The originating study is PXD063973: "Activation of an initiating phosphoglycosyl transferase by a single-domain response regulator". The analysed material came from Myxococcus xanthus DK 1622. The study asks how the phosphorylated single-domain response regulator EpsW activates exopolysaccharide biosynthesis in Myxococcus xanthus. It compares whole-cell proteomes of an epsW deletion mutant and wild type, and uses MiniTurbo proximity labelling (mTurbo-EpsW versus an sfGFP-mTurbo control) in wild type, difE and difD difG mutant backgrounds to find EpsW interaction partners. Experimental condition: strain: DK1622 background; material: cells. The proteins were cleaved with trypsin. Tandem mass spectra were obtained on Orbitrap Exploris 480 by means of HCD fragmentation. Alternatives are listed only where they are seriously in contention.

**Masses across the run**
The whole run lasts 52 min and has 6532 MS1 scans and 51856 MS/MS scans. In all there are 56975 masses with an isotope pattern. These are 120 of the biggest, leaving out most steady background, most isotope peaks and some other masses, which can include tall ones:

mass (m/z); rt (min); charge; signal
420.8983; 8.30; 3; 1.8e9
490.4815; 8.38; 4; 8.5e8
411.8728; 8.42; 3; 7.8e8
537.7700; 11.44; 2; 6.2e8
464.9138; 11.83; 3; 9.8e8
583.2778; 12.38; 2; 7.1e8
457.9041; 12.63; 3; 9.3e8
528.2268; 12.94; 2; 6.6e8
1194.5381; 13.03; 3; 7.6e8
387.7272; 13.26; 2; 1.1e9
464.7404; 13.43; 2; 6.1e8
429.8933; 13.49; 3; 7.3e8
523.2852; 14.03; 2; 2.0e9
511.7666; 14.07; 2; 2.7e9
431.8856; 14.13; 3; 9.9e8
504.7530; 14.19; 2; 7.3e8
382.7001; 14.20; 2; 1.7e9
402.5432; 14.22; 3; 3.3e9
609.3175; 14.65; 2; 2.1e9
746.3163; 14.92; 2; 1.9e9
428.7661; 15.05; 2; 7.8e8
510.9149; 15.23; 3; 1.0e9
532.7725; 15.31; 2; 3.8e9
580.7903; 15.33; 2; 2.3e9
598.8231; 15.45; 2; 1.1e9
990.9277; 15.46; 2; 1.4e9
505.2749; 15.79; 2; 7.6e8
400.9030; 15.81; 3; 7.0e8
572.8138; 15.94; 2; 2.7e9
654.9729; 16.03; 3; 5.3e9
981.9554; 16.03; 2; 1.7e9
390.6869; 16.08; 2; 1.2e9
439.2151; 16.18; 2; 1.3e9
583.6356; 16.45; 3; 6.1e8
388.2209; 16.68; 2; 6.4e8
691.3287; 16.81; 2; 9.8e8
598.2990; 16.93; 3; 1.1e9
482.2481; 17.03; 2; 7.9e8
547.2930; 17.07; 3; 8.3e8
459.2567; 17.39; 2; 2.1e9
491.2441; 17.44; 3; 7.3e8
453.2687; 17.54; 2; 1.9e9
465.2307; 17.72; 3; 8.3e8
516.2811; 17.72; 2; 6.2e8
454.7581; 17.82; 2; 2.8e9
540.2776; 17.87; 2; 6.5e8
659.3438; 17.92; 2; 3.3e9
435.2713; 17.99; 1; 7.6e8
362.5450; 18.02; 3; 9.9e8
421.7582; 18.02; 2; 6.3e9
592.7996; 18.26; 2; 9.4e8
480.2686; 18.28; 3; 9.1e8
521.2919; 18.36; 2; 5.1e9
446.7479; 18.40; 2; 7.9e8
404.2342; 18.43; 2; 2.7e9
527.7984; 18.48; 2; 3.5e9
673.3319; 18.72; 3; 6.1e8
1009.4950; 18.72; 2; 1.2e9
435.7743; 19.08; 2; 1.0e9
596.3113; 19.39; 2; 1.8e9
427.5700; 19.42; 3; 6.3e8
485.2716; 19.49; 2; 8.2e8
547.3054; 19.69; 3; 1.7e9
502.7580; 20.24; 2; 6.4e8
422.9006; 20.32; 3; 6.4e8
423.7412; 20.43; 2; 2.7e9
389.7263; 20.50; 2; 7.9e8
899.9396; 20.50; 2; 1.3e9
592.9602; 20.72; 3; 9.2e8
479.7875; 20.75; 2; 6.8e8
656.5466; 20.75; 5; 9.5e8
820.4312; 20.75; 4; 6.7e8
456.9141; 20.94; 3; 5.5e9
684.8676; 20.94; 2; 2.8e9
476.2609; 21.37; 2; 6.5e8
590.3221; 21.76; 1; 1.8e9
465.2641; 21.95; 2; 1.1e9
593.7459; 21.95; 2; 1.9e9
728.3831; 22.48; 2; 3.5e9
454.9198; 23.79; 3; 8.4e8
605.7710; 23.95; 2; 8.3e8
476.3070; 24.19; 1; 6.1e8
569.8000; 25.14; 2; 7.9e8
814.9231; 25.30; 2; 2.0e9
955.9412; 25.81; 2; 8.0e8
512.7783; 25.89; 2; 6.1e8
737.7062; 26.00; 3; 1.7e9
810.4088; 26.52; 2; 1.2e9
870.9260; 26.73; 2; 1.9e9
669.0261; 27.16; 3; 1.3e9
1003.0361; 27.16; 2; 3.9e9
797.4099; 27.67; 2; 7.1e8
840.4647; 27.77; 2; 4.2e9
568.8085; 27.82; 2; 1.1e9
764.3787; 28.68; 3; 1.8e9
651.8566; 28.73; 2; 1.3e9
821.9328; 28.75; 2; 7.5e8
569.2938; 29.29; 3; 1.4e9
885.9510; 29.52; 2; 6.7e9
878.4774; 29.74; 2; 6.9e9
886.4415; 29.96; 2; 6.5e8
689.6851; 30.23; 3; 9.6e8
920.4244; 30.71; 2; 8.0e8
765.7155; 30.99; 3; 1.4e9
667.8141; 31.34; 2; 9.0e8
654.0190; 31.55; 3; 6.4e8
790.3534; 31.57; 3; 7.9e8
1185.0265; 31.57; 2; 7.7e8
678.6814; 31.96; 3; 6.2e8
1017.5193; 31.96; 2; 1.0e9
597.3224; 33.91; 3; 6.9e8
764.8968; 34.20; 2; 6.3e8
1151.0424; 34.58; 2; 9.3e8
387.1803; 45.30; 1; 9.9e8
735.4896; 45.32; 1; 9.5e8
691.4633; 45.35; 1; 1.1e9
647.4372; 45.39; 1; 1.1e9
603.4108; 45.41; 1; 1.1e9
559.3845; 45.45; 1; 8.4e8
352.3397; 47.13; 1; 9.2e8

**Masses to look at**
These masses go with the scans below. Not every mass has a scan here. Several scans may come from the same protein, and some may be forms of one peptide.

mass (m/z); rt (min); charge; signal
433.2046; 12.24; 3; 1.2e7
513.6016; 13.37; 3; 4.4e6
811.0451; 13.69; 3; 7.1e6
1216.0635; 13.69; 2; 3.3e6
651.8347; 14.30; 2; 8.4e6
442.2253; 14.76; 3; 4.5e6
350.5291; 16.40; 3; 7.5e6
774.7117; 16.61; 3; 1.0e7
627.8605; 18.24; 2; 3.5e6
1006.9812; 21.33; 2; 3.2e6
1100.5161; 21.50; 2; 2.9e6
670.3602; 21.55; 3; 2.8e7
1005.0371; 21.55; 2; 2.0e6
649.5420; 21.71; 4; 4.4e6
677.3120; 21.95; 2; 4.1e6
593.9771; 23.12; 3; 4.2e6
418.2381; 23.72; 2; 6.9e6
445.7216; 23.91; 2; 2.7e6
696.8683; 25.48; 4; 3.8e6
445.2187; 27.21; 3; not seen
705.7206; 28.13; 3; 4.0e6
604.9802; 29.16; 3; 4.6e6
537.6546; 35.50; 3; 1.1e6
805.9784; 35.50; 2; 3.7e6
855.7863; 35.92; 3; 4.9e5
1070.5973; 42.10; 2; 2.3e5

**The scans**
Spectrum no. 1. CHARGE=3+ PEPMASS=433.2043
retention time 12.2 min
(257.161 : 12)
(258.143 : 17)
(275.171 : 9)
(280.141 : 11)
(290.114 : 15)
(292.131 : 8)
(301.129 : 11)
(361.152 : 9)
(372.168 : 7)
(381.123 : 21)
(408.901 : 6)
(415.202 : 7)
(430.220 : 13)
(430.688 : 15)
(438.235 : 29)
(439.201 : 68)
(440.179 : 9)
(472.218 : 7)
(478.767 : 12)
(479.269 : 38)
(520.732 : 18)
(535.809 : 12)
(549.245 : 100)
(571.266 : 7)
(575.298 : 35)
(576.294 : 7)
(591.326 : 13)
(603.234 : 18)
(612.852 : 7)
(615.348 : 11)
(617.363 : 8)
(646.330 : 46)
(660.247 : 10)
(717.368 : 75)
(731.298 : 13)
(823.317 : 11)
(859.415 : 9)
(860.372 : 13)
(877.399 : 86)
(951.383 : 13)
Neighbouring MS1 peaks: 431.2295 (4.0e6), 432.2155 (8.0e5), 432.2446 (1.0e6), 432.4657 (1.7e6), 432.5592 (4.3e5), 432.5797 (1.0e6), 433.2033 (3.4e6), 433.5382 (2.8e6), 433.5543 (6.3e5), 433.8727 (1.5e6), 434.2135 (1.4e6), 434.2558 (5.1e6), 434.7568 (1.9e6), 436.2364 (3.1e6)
Interpretation: SLGYC[Carbamidomethyl]AAHYQK (secure, 99%)
Fragment annotation: 257.16 -> y2-H2O, 258.14 -> b3, 275.17 -> y2, 280.14 -> AAH internal, 292.13 -> YQ internal, 301.13 -> HY internal, 372.17 -> AHY internal, 381.12 -> GYC[Carbamidomethyl] internal, 430.69 -> b8++, 438.24 -> y3, 439.20 -> y7++, 520.73 -> y8++, 549.25 -> y9++, 575.30 -> y4, 646.33 -> y5, 717.37 -> y6, 860.37 -> b8, 877.40 -> y7

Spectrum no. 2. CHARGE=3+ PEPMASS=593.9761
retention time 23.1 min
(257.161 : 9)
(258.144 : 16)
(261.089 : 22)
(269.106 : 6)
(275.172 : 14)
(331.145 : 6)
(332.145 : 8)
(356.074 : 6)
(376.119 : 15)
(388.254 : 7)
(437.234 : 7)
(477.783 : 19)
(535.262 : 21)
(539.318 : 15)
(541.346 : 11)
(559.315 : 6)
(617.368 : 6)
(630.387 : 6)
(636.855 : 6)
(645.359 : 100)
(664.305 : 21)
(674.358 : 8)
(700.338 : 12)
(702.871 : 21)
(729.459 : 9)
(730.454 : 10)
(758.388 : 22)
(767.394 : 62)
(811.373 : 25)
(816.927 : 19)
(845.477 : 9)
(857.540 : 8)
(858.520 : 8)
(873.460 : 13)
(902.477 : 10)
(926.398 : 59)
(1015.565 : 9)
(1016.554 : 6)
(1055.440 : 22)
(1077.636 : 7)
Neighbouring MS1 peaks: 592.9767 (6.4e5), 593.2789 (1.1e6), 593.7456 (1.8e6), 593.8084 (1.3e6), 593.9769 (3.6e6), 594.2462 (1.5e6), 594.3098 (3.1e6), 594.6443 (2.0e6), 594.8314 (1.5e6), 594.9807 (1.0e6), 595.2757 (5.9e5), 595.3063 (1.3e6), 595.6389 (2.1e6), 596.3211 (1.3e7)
Interpretation: no confident match
Several fragments fit a peptide of similar m/z: MEDFESSWR/2 at m/z 593.74, with 261.09 -> b2, 376.12 -> b3, 535.26 -> y4, 664.31 -> y5, 811.37 -> y6, 926.40 -> y7, 1055.44 -> y8

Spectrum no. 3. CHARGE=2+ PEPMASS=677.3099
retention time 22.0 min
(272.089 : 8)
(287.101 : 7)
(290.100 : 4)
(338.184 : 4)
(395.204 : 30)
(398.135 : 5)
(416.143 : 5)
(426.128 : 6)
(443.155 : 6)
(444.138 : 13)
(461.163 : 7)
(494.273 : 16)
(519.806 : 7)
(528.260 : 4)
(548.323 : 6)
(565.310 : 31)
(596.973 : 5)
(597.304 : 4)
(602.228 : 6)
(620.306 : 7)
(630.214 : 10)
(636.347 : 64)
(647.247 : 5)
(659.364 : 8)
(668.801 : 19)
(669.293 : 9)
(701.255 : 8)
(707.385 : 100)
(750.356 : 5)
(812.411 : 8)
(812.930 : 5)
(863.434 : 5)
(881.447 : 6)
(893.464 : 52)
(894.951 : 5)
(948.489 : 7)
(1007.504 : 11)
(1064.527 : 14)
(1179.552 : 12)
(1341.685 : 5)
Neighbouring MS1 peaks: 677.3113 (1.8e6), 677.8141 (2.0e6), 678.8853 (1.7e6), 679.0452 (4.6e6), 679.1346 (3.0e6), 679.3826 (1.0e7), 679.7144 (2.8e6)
Interpretation: SSDGNWAAAVGYR (secure, 99%)
Fragment annotation: 272.09 -> b3-H2O, 287.10 -> DGN internal, 290.10 -> b3, 338.18 -> y2, 395.20 -> y3, 443.16 -> b5-H2O, 444.14 -> b5-NH3, 461.16 -> b5, 494.27 -> y4, 565.31 -> y5, 630.21 -> b6-NH3, 636.35 -> y6, 647.25 -> b6, 668.80 -> prec-NH3++, 701.26 -> b7-NH3, 707.39 -> y7, 893.46 -> y8, 1007.50 -> y9, 1064.53 -> y10, 1179.55 -> y11

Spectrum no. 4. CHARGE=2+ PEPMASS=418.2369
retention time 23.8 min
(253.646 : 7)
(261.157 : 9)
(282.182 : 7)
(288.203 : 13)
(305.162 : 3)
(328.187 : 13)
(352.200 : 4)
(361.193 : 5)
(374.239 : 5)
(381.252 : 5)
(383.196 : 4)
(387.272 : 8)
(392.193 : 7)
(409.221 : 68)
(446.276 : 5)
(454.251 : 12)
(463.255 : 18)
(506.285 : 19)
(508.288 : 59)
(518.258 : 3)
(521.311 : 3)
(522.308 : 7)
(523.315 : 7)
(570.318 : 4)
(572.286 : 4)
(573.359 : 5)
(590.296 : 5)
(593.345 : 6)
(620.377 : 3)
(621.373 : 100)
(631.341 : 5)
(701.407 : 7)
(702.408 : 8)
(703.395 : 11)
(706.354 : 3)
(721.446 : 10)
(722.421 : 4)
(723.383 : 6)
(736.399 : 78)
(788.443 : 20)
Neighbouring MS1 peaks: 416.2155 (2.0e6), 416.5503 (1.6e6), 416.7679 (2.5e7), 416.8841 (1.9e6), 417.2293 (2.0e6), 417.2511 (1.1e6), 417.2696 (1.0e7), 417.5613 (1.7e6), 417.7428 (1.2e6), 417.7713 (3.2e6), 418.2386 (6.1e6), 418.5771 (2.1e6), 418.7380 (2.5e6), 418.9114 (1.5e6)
Interpretation: VDLVSFR (secure, 99%)
Fragment annotation: 305.16 -> y2-NH3, 328.19 -> b3, 392.19 -> y3-NH3, 409.22 -> y3, 508.29 -> y4, 621.37 -> y5, 736.40 -> y6

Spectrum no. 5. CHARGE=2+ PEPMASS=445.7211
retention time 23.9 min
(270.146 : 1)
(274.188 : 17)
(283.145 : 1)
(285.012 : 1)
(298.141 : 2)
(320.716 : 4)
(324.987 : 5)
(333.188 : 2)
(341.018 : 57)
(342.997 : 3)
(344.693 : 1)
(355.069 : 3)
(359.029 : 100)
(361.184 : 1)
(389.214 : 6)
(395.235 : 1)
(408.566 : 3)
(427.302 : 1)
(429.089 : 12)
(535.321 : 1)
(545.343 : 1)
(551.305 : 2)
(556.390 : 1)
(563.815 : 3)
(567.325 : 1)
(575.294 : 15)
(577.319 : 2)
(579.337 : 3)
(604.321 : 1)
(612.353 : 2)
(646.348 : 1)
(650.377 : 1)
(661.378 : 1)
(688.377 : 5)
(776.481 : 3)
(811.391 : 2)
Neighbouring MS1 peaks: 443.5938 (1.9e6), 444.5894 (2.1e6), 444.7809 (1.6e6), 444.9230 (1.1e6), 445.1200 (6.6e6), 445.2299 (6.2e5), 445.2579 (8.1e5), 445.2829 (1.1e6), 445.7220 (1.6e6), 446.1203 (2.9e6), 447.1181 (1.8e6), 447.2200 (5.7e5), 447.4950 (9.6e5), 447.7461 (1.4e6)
Interpretation: DSLWDVR (probable, 85%)
Fragment annotation: 274.19 -> y2, 298.14 -> b3-H2O, 344.69 -> y5++, 389.21 -> y3, 575.29 -> y4, 688.38 -> y5

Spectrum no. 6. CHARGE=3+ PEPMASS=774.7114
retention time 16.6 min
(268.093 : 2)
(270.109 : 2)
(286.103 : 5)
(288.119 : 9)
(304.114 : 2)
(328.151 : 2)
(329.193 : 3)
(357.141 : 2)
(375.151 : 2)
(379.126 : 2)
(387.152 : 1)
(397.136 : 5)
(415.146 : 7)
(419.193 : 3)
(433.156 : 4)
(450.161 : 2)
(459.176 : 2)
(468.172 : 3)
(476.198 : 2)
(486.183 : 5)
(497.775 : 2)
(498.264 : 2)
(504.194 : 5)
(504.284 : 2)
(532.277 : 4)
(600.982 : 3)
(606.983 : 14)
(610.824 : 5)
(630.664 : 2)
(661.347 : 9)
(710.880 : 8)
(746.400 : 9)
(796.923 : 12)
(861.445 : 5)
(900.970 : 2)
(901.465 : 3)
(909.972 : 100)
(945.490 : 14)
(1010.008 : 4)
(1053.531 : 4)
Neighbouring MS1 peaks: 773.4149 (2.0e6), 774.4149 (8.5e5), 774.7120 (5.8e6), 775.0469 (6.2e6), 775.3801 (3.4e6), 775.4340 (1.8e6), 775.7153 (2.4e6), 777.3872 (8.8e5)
Interpretation: ESSEAPETAVTPEPVRPSEGPR (secure, 99%)
Fragment annotation: 270.11 -> SEA-H2O internal, 286.10 -> b3-H2O, 288.12 -> SEA internal, 304.11 -> b3, 328.15 -> PET internal, 329.19 -> y3, 375.15 -> SSEA internal, 415.15 -> b4-H2O, 433.16 -> b4, 476.20 -> a5, 486.18 -> b5-H2O, 497.78 -> y9++, 504.19 -> b5, 610.82 -> y11++, 661.35 -> y12++, 710.88 -> y13++, 746.40 -> y14++, 796.92 -> y15++, 861.45 -> y16++, 900.97 -> y17-H2O++, 901.47 -> y17-NH3++, 909.97 -> y17++, 945.49 -> y18++, 1010.01 -> y19++, 1053.53 -> y20++

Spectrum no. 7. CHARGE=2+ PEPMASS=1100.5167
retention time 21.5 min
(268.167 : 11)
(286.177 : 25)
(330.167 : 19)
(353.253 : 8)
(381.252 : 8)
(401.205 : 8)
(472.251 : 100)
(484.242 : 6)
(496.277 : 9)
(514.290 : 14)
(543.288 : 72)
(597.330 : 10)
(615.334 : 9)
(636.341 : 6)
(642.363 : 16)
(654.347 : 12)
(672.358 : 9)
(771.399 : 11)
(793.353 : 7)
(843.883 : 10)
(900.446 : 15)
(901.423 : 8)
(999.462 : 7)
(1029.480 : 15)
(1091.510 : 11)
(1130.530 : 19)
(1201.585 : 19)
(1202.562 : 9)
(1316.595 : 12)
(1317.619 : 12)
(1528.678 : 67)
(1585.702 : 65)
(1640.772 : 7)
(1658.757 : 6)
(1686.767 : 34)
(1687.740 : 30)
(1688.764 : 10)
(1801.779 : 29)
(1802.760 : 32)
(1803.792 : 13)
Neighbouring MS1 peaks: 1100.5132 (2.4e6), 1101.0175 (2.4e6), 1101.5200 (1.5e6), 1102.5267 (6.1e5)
Interpretation: LATLDTGPDDATEEEVAPEAR (secure, 99%)
Fragment annotation: 268.17 -> b3-H2O, 286.18 -> b3, 330.17 -> TLD internal, 381.25 -> b4-H2O, 401.21 -> ATLD internal, 472.25 -> y4, 496.28 -> b5-H2O, 514.29 -> b5, 543.29 -> y5, 597.33 -> b6-H2O, 615.33 -> b6, 642.36 -> y6, 654.35 -> b7-H2O, 672.36 -> b7, 771.40 -> y7, 793.35 -> y15++, 843.88 -> y16++, 900.45 -> y8, 999.46 -> b10, 1029.48 -> y9, 1091.51 -> prec-H2O++, 1130.53 -> y10, 1201.59 -> y11, 1316.60 -> y12, 1528.68 -> y14, 1585.70 -> y15, 1686.77 -> y16, 1801.78 -> y17

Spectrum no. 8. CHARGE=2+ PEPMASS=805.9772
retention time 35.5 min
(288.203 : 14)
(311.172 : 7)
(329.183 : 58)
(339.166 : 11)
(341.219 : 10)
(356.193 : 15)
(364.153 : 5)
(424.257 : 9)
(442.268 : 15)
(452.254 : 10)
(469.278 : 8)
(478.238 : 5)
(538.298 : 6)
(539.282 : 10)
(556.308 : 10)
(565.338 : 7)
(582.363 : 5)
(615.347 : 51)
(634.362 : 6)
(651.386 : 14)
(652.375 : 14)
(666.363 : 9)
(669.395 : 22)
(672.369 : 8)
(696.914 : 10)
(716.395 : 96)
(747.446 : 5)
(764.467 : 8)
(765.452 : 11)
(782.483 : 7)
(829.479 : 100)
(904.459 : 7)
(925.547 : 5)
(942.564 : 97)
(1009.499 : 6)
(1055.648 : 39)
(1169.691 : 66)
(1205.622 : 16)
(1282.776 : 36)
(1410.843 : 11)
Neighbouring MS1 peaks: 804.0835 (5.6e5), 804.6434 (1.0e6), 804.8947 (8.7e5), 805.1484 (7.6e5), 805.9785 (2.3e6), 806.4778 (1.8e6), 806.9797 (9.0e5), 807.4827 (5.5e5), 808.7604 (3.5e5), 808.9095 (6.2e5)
Interpretation: TVQLNLLITPTELR (secure, 99%)
Fragment annotation: 288.20 -> y2, 311.17 -> b3-H2O, 329.18 -> b3, 341.22 -> VQL internal, 356.19 -> QLN internal, 424.26 -> b4-H2O, 442.27 -> b4, 469.28 -> QLNL internal, 538.30 -> b5-H2O, 539.28 -> b5-NH3, 556.31 -> b5, 615.35 -> y5, 651.39 -> b6-H2O, 669.40 -> b6, 696.91 -> y12-H2O++, 716.40 -> y6, 764.47 -> b7-H2O, 765.45 -> b7-NH3, 782.48 -> b7, 829.48 -> y7, 942.56 -> y8, 1055.65 -> y9, 1169.69 -> y10, 1282.78 -> y11, 1410.84 -> y12

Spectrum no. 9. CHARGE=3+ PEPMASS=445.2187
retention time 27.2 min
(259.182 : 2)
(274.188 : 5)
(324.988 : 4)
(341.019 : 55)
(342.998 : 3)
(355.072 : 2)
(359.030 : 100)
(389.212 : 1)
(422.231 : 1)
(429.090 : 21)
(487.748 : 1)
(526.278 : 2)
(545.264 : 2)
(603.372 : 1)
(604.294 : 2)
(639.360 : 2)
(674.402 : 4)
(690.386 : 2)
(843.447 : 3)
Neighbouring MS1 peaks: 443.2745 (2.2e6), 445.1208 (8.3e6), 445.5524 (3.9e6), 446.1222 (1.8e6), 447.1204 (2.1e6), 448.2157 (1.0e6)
Interpretation: MLDMGFIHDVR (probable, 90%)
Fragment annotation: 274.19 -> y2, 389.21 -> y3, 422.23 -> y7++, 487.75 -> y8++, 526.28 -> y4, 545.26 -> y9++, 639.36 -> y5, 843.45 -> y7

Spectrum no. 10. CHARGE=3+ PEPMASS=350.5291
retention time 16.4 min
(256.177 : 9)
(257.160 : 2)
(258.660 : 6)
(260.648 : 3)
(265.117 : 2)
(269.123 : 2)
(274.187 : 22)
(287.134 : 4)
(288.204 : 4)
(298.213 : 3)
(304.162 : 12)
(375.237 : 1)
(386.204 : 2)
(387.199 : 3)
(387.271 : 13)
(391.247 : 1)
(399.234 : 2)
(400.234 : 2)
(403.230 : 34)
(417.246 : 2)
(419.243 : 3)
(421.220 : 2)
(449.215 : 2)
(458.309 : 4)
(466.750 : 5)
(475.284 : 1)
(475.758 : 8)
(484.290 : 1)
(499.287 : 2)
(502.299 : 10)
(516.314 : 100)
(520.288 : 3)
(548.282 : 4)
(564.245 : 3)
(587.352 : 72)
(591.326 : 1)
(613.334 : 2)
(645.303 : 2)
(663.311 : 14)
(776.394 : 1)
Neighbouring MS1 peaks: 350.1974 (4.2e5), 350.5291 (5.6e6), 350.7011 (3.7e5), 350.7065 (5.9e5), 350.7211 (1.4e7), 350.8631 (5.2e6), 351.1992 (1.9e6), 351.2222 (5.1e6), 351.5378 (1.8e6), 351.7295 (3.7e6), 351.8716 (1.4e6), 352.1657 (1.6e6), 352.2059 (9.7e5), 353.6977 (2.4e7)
Interpretation: VRYEDLVR (secure, 99%)
Fragment annotation: 256.18 -> b2, 257.16 -> y2-NH3, 274.19 -> y2, 387.27 -> y3, 391.25 -> a3, 419.24 -> b3, 449.22 -> RYE internal, 466.75 -> y7-H2O++, 475.76 -> y7++, 484.29 -> y4-H2O, 502.30 -> y4, 520.29 -> a4, 548.28 -> b4, 564.25 -> RYED internal, 613.33 -> y5-H2O, 645.30 -> b5-H2O, 663.31 -> b5, 776.39 -> b6

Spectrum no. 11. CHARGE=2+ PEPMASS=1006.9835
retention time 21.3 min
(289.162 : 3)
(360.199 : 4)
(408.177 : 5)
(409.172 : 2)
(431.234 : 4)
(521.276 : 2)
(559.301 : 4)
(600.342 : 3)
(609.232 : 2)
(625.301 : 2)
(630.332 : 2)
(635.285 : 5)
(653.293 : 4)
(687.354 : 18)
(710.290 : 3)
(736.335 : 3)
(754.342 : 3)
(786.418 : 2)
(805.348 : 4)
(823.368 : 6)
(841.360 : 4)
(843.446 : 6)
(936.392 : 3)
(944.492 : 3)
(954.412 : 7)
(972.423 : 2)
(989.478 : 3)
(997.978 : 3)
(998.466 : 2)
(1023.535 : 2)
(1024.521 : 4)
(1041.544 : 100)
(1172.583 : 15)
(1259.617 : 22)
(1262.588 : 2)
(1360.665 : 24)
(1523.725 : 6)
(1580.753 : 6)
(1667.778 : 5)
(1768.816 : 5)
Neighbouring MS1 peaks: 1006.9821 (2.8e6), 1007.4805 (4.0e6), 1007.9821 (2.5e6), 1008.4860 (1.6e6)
Interpretation: IMTSGYTSMPTGVGAQAANR (secure, 99%)
Fragment annotation: 289.16 -> y2, 360.20 -> y3, 409.17 -> TSGY internal, 431.23 -> y4, 521.28 -> y11++, 559.30 -> y5, 625.30 -> a6, 630.33 -> y6, 635.29 -> b6-H2O, 653.29 -> b6, 687.35 -> y7, 736.34 -> b7-H2O, 754.34 -> b7, 786.42 -> y8, 823.37 -> b8-H2O, 843.45 -> y9, 944.49 -> y10, 954.41 -> b9-H2O, 972.42 -> b9, 997.98 -> prec-H2O++, 998.47 -> prec-NH3++, 1023.54 -> y11-H2O, 1024.52 -> y11-NH3, 1041.54 -> y11, 1172.58 -> y12, 1259.62 -> y13, 1360.67 -> y14, 1523.73 -> y15, 1580.75 -> y16, 1667.78 -> y17, 1768.82 -> y18

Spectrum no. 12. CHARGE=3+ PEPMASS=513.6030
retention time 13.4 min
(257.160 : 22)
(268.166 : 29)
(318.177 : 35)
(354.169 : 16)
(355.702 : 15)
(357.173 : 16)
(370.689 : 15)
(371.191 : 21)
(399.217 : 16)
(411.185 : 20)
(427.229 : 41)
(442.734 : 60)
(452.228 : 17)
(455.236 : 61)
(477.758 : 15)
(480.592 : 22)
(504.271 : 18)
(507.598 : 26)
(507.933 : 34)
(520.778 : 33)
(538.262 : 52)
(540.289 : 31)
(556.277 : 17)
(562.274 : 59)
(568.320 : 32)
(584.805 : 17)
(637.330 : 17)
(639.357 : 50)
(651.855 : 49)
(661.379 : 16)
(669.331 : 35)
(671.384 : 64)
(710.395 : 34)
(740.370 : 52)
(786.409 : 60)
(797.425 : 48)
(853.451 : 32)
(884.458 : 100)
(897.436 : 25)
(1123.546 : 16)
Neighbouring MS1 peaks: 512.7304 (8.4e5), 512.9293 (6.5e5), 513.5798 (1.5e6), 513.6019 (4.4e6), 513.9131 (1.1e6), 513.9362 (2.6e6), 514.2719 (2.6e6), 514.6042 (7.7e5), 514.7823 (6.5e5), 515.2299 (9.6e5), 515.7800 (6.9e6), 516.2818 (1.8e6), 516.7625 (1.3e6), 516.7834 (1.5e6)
Interpretation: QLEGAGVSSAAIHGNK (secure, 99%)
Fragment annotation: 318.18 -> y3, 354.17 -> b3-NH3, 355.70 -> y7++, 371.19 -> b3, 399.22 -> y8++, 411.19 -> b4-NH3, 442.73 -> y9++, 455.24 -> y4, 507.60 -> prec-H2O+++, 507.93 -> prec-H2O+++ isotope, 520.78 -> y11++, 538.26 -> b6-H2O, 556.28 -> b6, 568.32 -> y5, 584.81 -> y13++, 637.33 -> b7-H2O, 639.36 -> y6, 710.40 -> y7, 797.43 -> y8, 884.46 -> y9

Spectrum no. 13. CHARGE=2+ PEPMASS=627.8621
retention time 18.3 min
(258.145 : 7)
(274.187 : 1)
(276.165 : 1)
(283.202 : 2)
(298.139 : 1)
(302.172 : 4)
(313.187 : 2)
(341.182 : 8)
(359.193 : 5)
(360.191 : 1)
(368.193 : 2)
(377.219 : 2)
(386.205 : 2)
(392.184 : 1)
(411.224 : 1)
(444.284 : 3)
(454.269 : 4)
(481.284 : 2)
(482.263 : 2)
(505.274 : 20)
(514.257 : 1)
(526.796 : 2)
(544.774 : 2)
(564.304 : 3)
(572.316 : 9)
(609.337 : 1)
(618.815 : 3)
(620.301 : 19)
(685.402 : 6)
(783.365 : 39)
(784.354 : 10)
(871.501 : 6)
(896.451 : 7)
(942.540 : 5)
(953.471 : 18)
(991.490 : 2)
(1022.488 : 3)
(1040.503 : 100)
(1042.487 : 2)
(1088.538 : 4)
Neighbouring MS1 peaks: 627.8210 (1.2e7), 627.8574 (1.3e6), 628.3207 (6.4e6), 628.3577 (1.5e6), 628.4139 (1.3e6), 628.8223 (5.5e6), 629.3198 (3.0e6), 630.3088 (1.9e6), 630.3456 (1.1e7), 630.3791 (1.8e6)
Interpretation: LAQASVIPTAQR (favoured, 65%) / VGGVSGIIGRPDK (outside chance, 10%)
Fragment annotation for the first candidate: 313.19 -> b3, 526.80 -> y10-H2O++, 572.32 -> y5, 685.40 -> y6, 871.50 -> y8, 942.54 -> y9

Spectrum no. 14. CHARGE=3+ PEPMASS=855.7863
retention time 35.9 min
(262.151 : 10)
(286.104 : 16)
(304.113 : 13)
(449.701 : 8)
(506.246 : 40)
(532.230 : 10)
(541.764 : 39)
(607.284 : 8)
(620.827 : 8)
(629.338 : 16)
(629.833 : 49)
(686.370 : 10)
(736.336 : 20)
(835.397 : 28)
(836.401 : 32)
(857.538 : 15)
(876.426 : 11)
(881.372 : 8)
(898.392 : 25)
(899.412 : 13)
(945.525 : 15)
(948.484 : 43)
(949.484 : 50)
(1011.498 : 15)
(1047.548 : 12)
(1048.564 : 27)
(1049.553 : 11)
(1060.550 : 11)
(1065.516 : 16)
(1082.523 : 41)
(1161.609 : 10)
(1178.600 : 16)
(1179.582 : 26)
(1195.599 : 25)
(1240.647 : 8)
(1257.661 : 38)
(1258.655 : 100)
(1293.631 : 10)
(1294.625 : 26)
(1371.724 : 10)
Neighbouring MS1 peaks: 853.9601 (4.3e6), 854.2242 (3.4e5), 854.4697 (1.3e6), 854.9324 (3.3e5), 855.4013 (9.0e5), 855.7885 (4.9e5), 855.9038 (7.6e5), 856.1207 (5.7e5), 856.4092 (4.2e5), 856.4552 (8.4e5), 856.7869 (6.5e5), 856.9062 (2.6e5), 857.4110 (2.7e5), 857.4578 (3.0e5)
Interpretation: AGGNQNADGILAIIPTNGSAEEVIIK (uncertain, 60%)
Fragment annotation: 620.83 -> y12-NH3++, 629.34 -> y12++, 881.37 -> b10-NH3, 898.39 -> b10, 945.53 -> y9, 1011.50 -> b11, 1065.52 -> b12-NH3, 1082.52 -> b12, 1178.60 -> b13-NH3, 1195.60 -> b13, 1240.65 -> y12-NH3, 1257.66 -> y12

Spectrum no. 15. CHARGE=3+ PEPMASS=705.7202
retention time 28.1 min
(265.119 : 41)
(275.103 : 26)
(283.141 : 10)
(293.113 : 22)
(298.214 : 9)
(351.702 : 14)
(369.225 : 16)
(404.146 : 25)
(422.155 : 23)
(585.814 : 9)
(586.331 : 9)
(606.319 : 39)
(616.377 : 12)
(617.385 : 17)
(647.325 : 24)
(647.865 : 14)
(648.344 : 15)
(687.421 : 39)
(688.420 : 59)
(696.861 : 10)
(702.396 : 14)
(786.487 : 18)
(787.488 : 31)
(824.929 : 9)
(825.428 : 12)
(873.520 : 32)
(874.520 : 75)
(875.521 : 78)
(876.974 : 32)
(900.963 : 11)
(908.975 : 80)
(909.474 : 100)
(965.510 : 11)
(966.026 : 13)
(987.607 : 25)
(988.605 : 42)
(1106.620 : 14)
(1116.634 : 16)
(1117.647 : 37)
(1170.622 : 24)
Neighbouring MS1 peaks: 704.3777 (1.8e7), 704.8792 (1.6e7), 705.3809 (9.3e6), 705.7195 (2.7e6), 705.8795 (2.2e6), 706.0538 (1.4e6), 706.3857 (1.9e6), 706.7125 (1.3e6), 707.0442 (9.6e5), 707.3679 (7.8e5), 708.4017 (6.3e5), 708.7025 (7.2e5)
Interpretation: unknown

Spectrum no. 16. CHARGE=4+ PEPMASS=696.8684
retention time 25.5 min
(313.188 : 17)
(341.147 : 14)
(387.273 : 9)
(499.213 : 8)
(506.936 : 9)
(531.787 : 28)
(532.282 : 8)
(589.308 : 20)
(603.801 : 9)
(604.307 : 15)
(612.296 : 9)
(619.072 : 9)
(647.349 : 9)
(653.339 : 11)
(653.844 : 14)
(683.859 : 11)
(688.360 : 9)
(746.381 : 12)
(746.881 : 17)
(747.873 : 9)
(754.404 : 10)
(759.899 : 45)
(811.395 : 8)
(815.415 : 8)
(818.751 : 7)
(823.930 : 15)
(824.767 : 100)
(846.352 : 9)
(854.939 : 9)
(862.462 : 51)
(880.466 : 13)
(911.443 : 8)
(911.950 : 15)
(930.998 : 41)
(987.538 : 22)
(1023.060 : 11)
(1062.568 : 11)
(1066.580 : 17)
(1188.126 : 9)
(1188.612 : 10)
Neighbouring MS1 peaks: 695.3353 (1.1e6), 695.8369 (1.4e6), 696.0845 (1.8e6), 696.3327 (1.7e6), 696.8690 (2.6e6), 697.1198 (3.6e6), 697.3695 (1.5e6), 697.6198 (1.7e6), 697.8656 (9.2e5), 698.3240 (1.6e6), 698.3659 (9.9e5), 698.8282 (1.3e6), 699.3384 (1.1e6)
Interpretation: AQLPDQSAITLQPEDKVRYEDLVR (probable, 90%)
Fragment annotation: 313.19 -> b3, 341.15 -> PDQ internal, 387.27 -> y3, 499.21 -> PDQSA internal, 506.94 -> y12+++, 612.30 -> PDQSAI internal, 759.90 -> y12++, 811.40 -> b8, 815.42 -> y13-NH3++, 823.93 -> y13++, 824.77 -> y21+++, 862.46 -> y22+++, 880.47 -> y14++, 931.00 -> y15++, 987.54 -> y16++, 1023.06 -> y17++, 1066.58 -> y18++, 1188.13 -> y20++

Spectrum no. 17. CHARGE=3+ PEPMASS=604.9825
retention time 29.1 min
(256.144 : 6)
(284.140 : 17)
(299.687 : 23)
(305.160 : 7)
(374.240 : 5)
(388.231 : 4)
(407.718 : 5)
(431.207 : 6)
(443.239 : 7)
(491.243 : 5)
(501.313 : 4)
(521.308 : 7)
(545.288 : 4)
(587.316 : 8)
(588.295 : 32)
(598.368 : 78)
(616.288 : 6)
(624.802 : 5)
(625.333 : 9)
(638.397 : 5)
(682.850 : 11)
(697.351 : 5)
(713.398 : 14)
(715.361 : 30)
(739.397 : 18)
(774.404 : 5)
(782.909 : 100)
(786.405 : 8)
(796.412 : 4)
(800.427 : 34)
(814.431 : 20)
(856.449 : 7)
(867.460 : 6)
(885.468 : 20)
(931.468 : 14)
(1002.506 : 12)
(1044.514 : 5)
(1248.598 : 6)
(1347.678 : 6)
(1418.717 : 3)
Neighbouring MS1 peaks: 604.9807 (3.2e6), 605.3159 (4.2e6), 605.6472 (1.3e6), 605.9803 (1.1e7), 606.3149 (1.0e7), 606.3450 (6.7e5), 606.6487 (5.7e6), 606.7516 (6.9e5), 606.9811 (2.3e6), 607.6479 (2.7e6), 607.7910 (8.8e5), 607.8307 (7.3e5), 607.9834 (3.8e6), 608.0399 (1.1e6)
Interpretation: TFSLDRPEQAFFGVAK (secure, 99%)
Fragment annotation: 374.24 -> y4, 521.31 -> y5, 625.33 -> y11++, 682.85 -> y12++, 739.40 -> y13++, 774.40 -> y14-NH3++, 782.91 -> y14++, 856.45 -> y15++, 867.46 -> y8, 1347.68 -> y12-NH3
Further peaks fit a co-eluting peptide: DDGKSLVVAMSDPLNVR/3 at m/z 605.98, with 388.23 -> y3, 501.31 -> y4, 598.37 -> y5, 713.40 -> y6, 715.36 -> b7, 800.43 -> y7, 814.43 -> b8, 885.47 -> b9, 931.47 -> y8, 1002.51 -> y9

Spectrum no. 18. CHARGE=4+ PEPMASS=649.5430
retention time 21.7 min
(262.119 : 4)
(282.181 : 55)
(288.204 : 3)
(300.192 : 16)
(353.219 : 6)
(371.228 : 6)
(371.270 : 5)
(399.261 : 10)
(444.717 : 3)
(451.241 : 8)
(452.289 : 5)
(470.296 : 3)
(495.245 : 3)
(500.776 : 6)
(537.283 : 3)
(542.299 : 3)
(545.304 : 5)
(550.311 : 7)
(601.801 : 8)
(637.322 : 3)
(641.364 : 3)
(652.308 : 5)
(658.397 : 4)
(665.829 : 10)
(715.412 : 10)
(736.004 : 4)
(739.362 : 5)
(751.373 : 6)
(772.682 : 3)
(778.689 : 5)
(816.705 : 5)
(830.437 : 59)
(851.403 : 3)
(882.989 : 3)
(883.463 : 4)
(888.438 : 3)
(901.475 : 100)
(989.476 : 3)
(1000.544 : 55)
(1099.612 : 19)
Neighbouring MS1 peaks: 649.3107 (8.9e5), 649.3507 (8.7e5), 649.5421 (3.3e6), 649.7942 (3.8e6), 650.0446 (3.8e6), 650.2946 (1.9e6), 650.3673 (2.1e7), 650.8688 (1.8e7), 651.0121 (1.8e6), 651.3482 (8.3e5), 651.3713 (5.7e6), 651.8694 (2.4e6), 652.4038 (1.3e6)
Interpretation: FNEDGTHDTTFGAGGVTHVDFGTGR (probable, 90%)
Fragment annotation: 262.12 -> b2, 444.72 -> y8++, 495.25 -> y9++, 537.28 -> y5, 601.80 -> y12++, 637.32 -> y13++, 652.31 -> y6, 665.83 -> y14++, 739.36 -> y15++, 751.37 -> y7, 778.69 -> y23+++, 816.71 -> y24+++, 888.44 -> y8, 989.48 -> y9
Further peaks fit a co-eluting peptide: VTVVANGIQEIR/2 at m/z 649.87, with 288.20 -> y2, 300.19 -> b3, 399.26 -> b4, 470.30 -> b5, 545.30 -> y4, 641.36 -> b7, 715.41 -> y6

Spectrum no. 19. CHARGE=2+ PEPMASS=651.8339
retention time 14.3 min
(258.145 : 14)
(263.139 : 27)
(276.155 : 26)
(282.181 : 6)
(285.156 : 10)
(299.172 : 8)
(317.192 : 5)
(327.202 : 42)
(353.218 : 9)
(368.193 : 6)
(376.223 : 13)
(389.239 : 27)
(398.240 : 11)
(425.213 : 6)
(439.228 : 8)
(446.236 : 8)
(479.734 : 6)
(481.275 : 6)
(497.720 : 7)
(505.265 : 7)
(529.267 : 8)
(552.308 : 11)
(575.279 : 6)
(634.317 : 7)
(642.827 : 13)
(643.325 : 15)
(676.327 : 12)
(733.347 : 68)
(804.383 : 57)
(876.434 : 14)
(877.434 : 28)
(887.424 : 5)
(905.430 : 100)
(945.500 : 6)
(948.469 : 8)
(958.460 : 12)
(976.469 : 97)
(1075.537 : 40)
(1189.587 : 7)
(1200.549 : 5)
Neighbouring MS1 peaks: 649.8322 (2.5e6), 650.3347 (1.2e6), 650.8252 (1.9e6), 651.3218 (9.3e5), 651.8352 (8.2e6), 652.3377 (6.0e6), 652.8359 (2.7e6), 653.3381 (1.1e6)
Interpretation: INVATAGTEEAAR (favoured, 70%) / LNVATAGTEEAAR (outside chance, 30%)
Fragment annotation for the first candidate: 285.16 -> NVA internal, 317.19 -> y3, 327.20 -> b3, 398.24 -> b4, 446.24 -> y4, 479.73 -> y10-H2O++, 481.28 -> b5-H2O, 529.27 -> y11-H2O++, 552.31 -> b6-H2O, 575.28 -> y5, 642.83 -> prec-H2O++, 643.33 -> prec-NH3++, 676.33 -> y6, 733.35 -> y7, 804.38 -> y8, 887.42 -> y9-H2O, 905.43 -> y9, 958.46 -> y10-H2O, 976.47 -> y10, 1075.54 -> y11, 1189.59 -> y12

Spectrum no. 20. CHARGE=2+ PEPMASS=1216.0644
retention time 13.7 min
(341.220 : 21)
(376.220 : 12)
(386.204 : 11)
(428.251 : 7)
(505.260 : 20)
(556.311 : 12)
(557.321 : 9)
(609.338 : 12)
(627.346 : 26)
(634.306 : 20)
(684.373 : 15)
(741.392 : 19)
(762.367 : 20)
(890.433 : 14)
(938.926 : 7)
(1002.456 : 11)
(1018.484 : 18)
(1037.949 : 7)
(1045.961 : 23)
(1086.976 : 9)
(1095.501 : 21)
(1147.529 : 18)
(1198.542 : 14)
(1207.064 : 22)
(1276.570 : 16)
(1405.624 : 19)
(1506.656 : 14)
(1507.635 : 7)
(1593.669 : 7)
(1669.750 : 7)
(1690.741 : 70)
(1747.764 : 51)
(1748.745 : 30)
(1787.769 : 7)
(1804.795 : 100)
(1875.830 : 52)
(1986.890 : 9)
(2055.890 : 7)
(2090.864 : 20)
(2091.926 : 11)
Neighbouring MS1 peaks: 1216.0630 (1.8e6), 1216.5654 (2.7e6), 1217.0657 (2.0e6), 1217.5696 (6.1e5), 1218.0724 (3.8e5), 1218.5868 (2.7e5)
Interpretation: LQVSQAGGPSTEEEQQQEEQTK (secure, 99%)
Fragment annotation: 341.22 -> b3, 376.22 -> y3, 386.20 -> VSQA internal, 428.25 -> b4, 505.26 -> y4, 556.31 -> b5, 609.34 -> b6-H2O, 627.35 -> b6, 634.31 -> y5, 684.37 -> b7, 741.39 -> b8, 762.37 -> y6, 890.43 -> y7, 1002.46 -> y18++, 1018.48 -> y8, 1045.96 -> y19++, 1086.98 -> y20-NH3++, 1095.50 -> y20++, 1147.53 -> y9, 1207.06 -> prec-H2O++, 1276.57 -> y10, 1405.62 -> y11, 1506.66 -> y12, 1593.67 -> y13, 1669.75 -> b16, 1690.74 -> y14, 1747.76 -> y15, 1787.77 -> y16-NH3, 1804.80 -> y16, 1875.83 -> y17, 1986.89 -> y18-NH3, 2055.89 -> b19

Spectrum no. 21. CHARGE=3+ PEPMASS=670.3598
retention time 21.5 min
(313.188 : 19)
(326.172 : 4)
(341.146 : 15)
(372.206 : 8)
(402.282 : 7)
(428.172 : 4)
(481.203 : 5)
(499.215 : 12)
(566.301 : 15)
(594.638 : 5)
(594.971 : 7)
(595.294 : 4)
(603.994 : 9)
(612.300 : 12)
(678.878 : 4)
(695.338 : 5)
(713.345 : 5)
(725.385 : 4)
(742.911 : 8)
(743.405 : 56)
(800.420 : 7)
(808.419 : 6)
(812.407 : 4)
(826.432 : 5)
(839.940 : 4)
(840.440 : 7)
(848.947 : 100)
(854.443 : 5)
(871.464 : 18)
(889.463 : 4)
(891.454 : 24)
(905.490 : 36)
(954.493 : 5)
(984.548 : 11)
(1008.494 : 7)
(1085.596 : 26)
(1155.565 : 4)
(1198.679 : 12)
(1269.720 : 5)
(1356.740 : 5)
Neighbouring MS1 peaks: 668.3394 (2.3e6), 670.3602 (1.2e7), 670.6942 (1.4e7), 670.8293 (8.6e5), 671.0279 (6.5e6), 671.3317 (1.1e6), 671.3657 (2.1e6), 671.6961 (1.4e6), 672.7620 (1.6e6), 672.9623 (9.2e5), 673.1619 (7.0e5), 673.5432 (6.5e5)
Relative to scan 16, this peptide measures about 775.39 Da lighter. Shared peaks include scan 16's b3. Moved by the same mass, divided by the ion's charge: that scan's y12++ to 372.21 (y6++ here), y18++ to 678.88 (y12++ here), y20++ to 800.42 (y14++ here), y21+++ to 566.30 (y15+++ here), y22+++ to 603.99 (y16+++ here).
Interpretation: AQLPDQSAITLQPEDKVR (secure, 99%)
Fragment annotation: 313.19 -> b3, 326.17 -> LPD internal, 341.15 -> PDQ internal, 372.21 -> y6++, 402.28 -> y3, 499.22 -> PDQSA internal, 566.30 -> y15+++, 603.99 -> y16+++, 612.30 -> PDQSAI internal, 678.88 -> y12++, 742.91 -> y13++, 743.41 -> y6, 800.42 -> y14++, 839.94 -> y15-H2O++, 840.44 -> y15-NH3++, 848.95 -> y15++, 854.44 -> y7-NH3, 871.46 -> y7, 905.49 -> y16++, 984.55 -> y8, 1008.49 -> b10-NH3, 1085.60 -> y9, 1198.68 -> y10, 1269.72 -> y11, 1356.74 -> y12

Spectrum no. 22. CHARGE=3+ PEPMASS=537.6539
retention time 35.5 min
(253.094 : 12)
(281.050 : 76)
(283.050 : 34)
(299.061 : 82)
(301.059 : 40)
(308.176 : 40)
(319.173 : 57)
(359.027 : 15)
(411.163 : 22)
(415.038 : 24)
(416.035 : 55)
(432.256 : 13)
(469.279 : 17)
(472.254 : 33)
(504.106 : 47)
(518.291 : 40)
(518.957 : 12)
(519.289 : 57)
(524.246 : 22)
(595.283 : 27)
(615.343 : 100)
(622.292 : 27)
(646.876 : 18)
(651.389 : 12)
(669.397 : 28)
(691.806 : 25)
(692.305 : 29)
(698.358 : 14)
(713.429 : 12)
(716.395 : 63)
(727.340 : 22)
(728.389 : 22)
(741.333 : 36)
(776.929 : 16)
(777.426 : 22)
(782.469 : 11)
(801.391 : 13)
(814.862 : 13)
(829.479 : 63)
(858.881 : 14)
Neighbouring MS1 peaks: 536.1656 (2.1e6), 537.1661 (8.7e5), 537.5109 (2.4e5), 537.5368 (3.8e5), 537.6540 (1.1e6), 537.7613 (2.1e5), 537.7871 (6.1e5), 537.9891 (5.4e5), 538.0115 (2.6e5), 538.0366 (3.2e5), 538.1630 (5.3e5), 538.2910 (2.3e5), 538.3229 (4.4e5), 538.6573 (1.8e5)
The same neutral mass as scan 8, in a different charge state and at about the same time. The peaks in common include scan 8's b6, b7, y5, y6 and y7.
Interpretation: TVQLNLLITPTELR (probable, 90%)
Fragment annotation: 308.18 -> y5++, 469.28 -> QLNL internal, 518.29 -> y4, 615.34 -> y5, 651.39 -> b6-H2O, 669.40 -> b6, 716.40 -> y6, 782.47 -> b7, 829.48 -> y7
Further peaks fit a co-eluting peptide: SHADLAPYIDHTLLKPEAR/4 at m/z 537.54, with 411.16 -> b4, 472.25 -> y4, 524.25 -> b5, 595.28 -> b6, 713.43 -> y6

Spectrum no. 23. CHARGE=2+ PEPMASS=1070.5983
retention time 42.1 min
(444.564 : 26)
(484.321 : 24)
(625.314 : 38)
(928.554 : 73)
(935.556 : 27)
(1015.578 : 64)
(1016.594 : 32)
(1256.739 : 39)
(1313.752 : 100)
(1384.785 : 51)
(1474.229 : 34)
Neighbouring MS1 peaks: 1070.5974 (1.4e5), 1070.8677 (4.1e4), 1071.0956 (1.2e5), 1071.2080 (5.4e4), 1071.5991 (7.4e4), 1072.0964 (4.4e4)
Interpretation: TVLAEELAGQLSPLTDTLLR (probable, 90%)
Fragment annotation: 484.32 -> y4-H2O, 625.31 -> b6-H2O, 928.55 -> y8, 1015.58 -> y9, 1256.74 -> y11, 1313.75 -> y12, 1384.79 -> y13

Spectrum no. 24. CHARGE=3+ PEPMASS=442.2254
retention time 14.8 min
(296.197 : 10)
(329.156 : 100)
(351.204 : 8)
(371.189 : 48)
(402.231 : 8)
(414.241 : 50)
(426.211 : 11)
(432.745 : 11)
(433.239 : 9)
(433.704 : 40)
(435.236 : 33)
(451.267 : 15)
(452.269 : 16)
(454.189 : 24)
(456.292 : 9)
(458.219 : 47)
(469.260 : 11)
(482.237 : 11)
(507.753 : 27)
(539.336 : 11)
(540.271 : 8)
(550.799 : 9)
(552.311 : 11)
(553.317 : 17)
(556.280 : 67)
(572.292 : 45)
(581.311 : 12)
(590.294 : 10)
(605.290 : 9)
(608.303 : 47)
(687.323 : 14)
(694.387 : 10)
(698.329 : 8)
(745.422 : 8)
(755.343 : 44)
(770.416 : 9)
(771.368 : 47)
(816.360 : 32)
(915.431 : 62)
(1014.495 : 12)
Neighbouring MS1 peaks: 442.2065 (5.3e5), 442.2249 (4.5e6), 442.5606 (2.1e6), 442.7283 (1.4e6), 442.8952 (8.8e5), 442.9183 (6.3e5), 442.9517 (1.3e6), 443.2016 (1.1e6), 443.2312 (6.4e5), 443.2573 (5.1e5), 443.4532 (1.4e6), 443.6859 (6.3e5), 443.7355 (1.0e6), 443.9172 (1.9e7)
Interpretation: NVPVVEDHPYR (secure, 99%)
Fragment annotation: 296.20 -> VPV internal, 371.19 -> y9+++, 435.24 -> y3, 458.22 -> y7++, 507.75 -> y8++, 556.28 -> y9++, 572.29 -> y4, 687.32 -> y5, 816.36 -> y6, 915.43 -> y7, 1014.50 -> y8

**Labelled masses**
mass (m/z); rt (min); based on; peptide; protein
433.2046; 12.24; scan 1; SLGYC[Carbamidomethyl]AAHYQK; Vegetative protein (Q1D6N3)
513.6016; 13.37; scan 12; QLEGAGVSSAAIHGNK; DEAD-box ATP-dependent RNA helicase RhpA (Q1D514)
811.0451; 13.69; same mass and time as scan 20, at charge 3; LQVSQAGGPSTEEEQQQEEQTK; Biopolymer transport protein, ExbD/TolR family (Q1CX95)
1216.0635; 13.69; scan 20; LQVSQAGGPSTEEEQQQEEQTK; Biopolymer transport protein, ExbD/TolR family (Q1CX95)
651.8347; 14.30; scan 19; INVATAGTEEAAR (I or L uncertain); Conserved domain protein (Q1D2E4)
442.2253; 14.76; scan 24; NVPVVEDHPYR; DEAD-box ATP-dependent RNA helicase RhpA (Q1D514)
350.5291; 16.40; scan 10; VRYEDLVR; Biopolymer transport protein, ExbD/TolR family (Q1CX95)
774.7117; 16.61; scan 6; ESSEAPETAVTPEPVRPSEGPR; Vegetative protein (Q1D6N3)
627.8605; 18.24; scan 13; LAQASVIPTAQR (uncertain); Vegetative protein (Q1D6N3), if the peptide is right
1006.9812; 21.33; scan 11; IMTSGYTSMPTGVGAQAANR; Conserved domain protein (Q1D2E4)
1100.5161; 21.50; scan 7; LATLDTGPDDATEEEVAPEAR; Vegetative protein (Q1D6N3)
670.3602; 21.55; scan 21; AQLPDQSAITLQPEDKVR; Biopolymer transport protein, ExbD/TolR family (Q1CX95)
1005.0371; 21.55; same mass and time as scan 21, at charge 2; AQLPDQSAITLQPEDKVR; Biopolymer transport protein, ExbD/TolR family (Q1CX95)
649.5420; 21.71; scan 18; FNEDGTHDTTFGAGGVTHVDFGTGR; Conserved domain protein (Q1D2E4)
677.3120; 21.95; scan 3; SSDGNWAAAVGYR; Conserved domain protein (Q1D2E4)
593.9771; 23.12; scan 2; no label; -
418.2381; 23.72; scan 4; VDLVSFR; Conserved domain protein (Q1D2E4)
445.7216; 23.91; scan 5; DSLWDVR; Conserved domain protein (Q1D2E4)
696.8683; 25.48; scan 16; AQLPDQSAITLQPEDKVRYEDLVR; Biopolymer transport protein, ExbD/TolR family (Q1CX95)
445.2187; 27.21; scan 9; MLDMGFIHDVR; DEAD-box ATP-dependent RNA helicase RhpA (Q1D514)
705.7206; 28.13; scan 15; no label; -
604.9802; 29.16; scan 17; TFSLDRPEQAFFGVAK; Conserved domain protein (Q1D2E4)
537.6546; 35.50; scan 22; TVQLNLLITPTELR; Biopolymer transport protein, ExbD/TolR family (Q1CX95)
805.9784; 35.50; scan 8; TVQLNLLITPTELR; Biopolymer transport protein, ExbD/TolR family (Q1CX95)
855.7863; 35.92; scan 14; AGGNQNADGILAIIPTNGSAEEVIIK (uncertain); Conserved domain protein (Q1D2E4), if the peptide is right
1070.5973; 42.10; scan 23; TVLAEELAGQLSPLTDTLLR; Vegetative protein (Q1D6N3)

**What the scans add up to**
- Scans 1, 6, 7 and 23: 4 peptides of Vegetative protein (MXAN_3496, Q1D6N3). These scans cover residues 10-29, 59-79, 92-102 and 136-157 of its 217 residues. Scan 13 may belong here too.
- Scans 3, 4, 5, 11, 17, 18 and 19: 7 peptides of Conserved domain protein (MXAN_5024, Q1D2E4). These scans cover residues 71-95, 100-106, 177-196, 263-269, 345-373 and 462-474 of its 493 residues. Scan 14 may belong here too.
- Scans 8, 10, 16, 20, 21 and 22: 5 peptides of Biopolymer transport protein, ExbD/TolR family (MXAN_6861, Q1CX95). These scans cover residues 49-84 and 119-142 of its 162 residues.
- Scans 9, 12 and 24: 3 peptides of DEAD-box ATP-dependent RNA helicase RhpA (MXAN_4081, Q1D514). These scans cover residues 160-170, 263-278 and 366-376 of its 501 residues.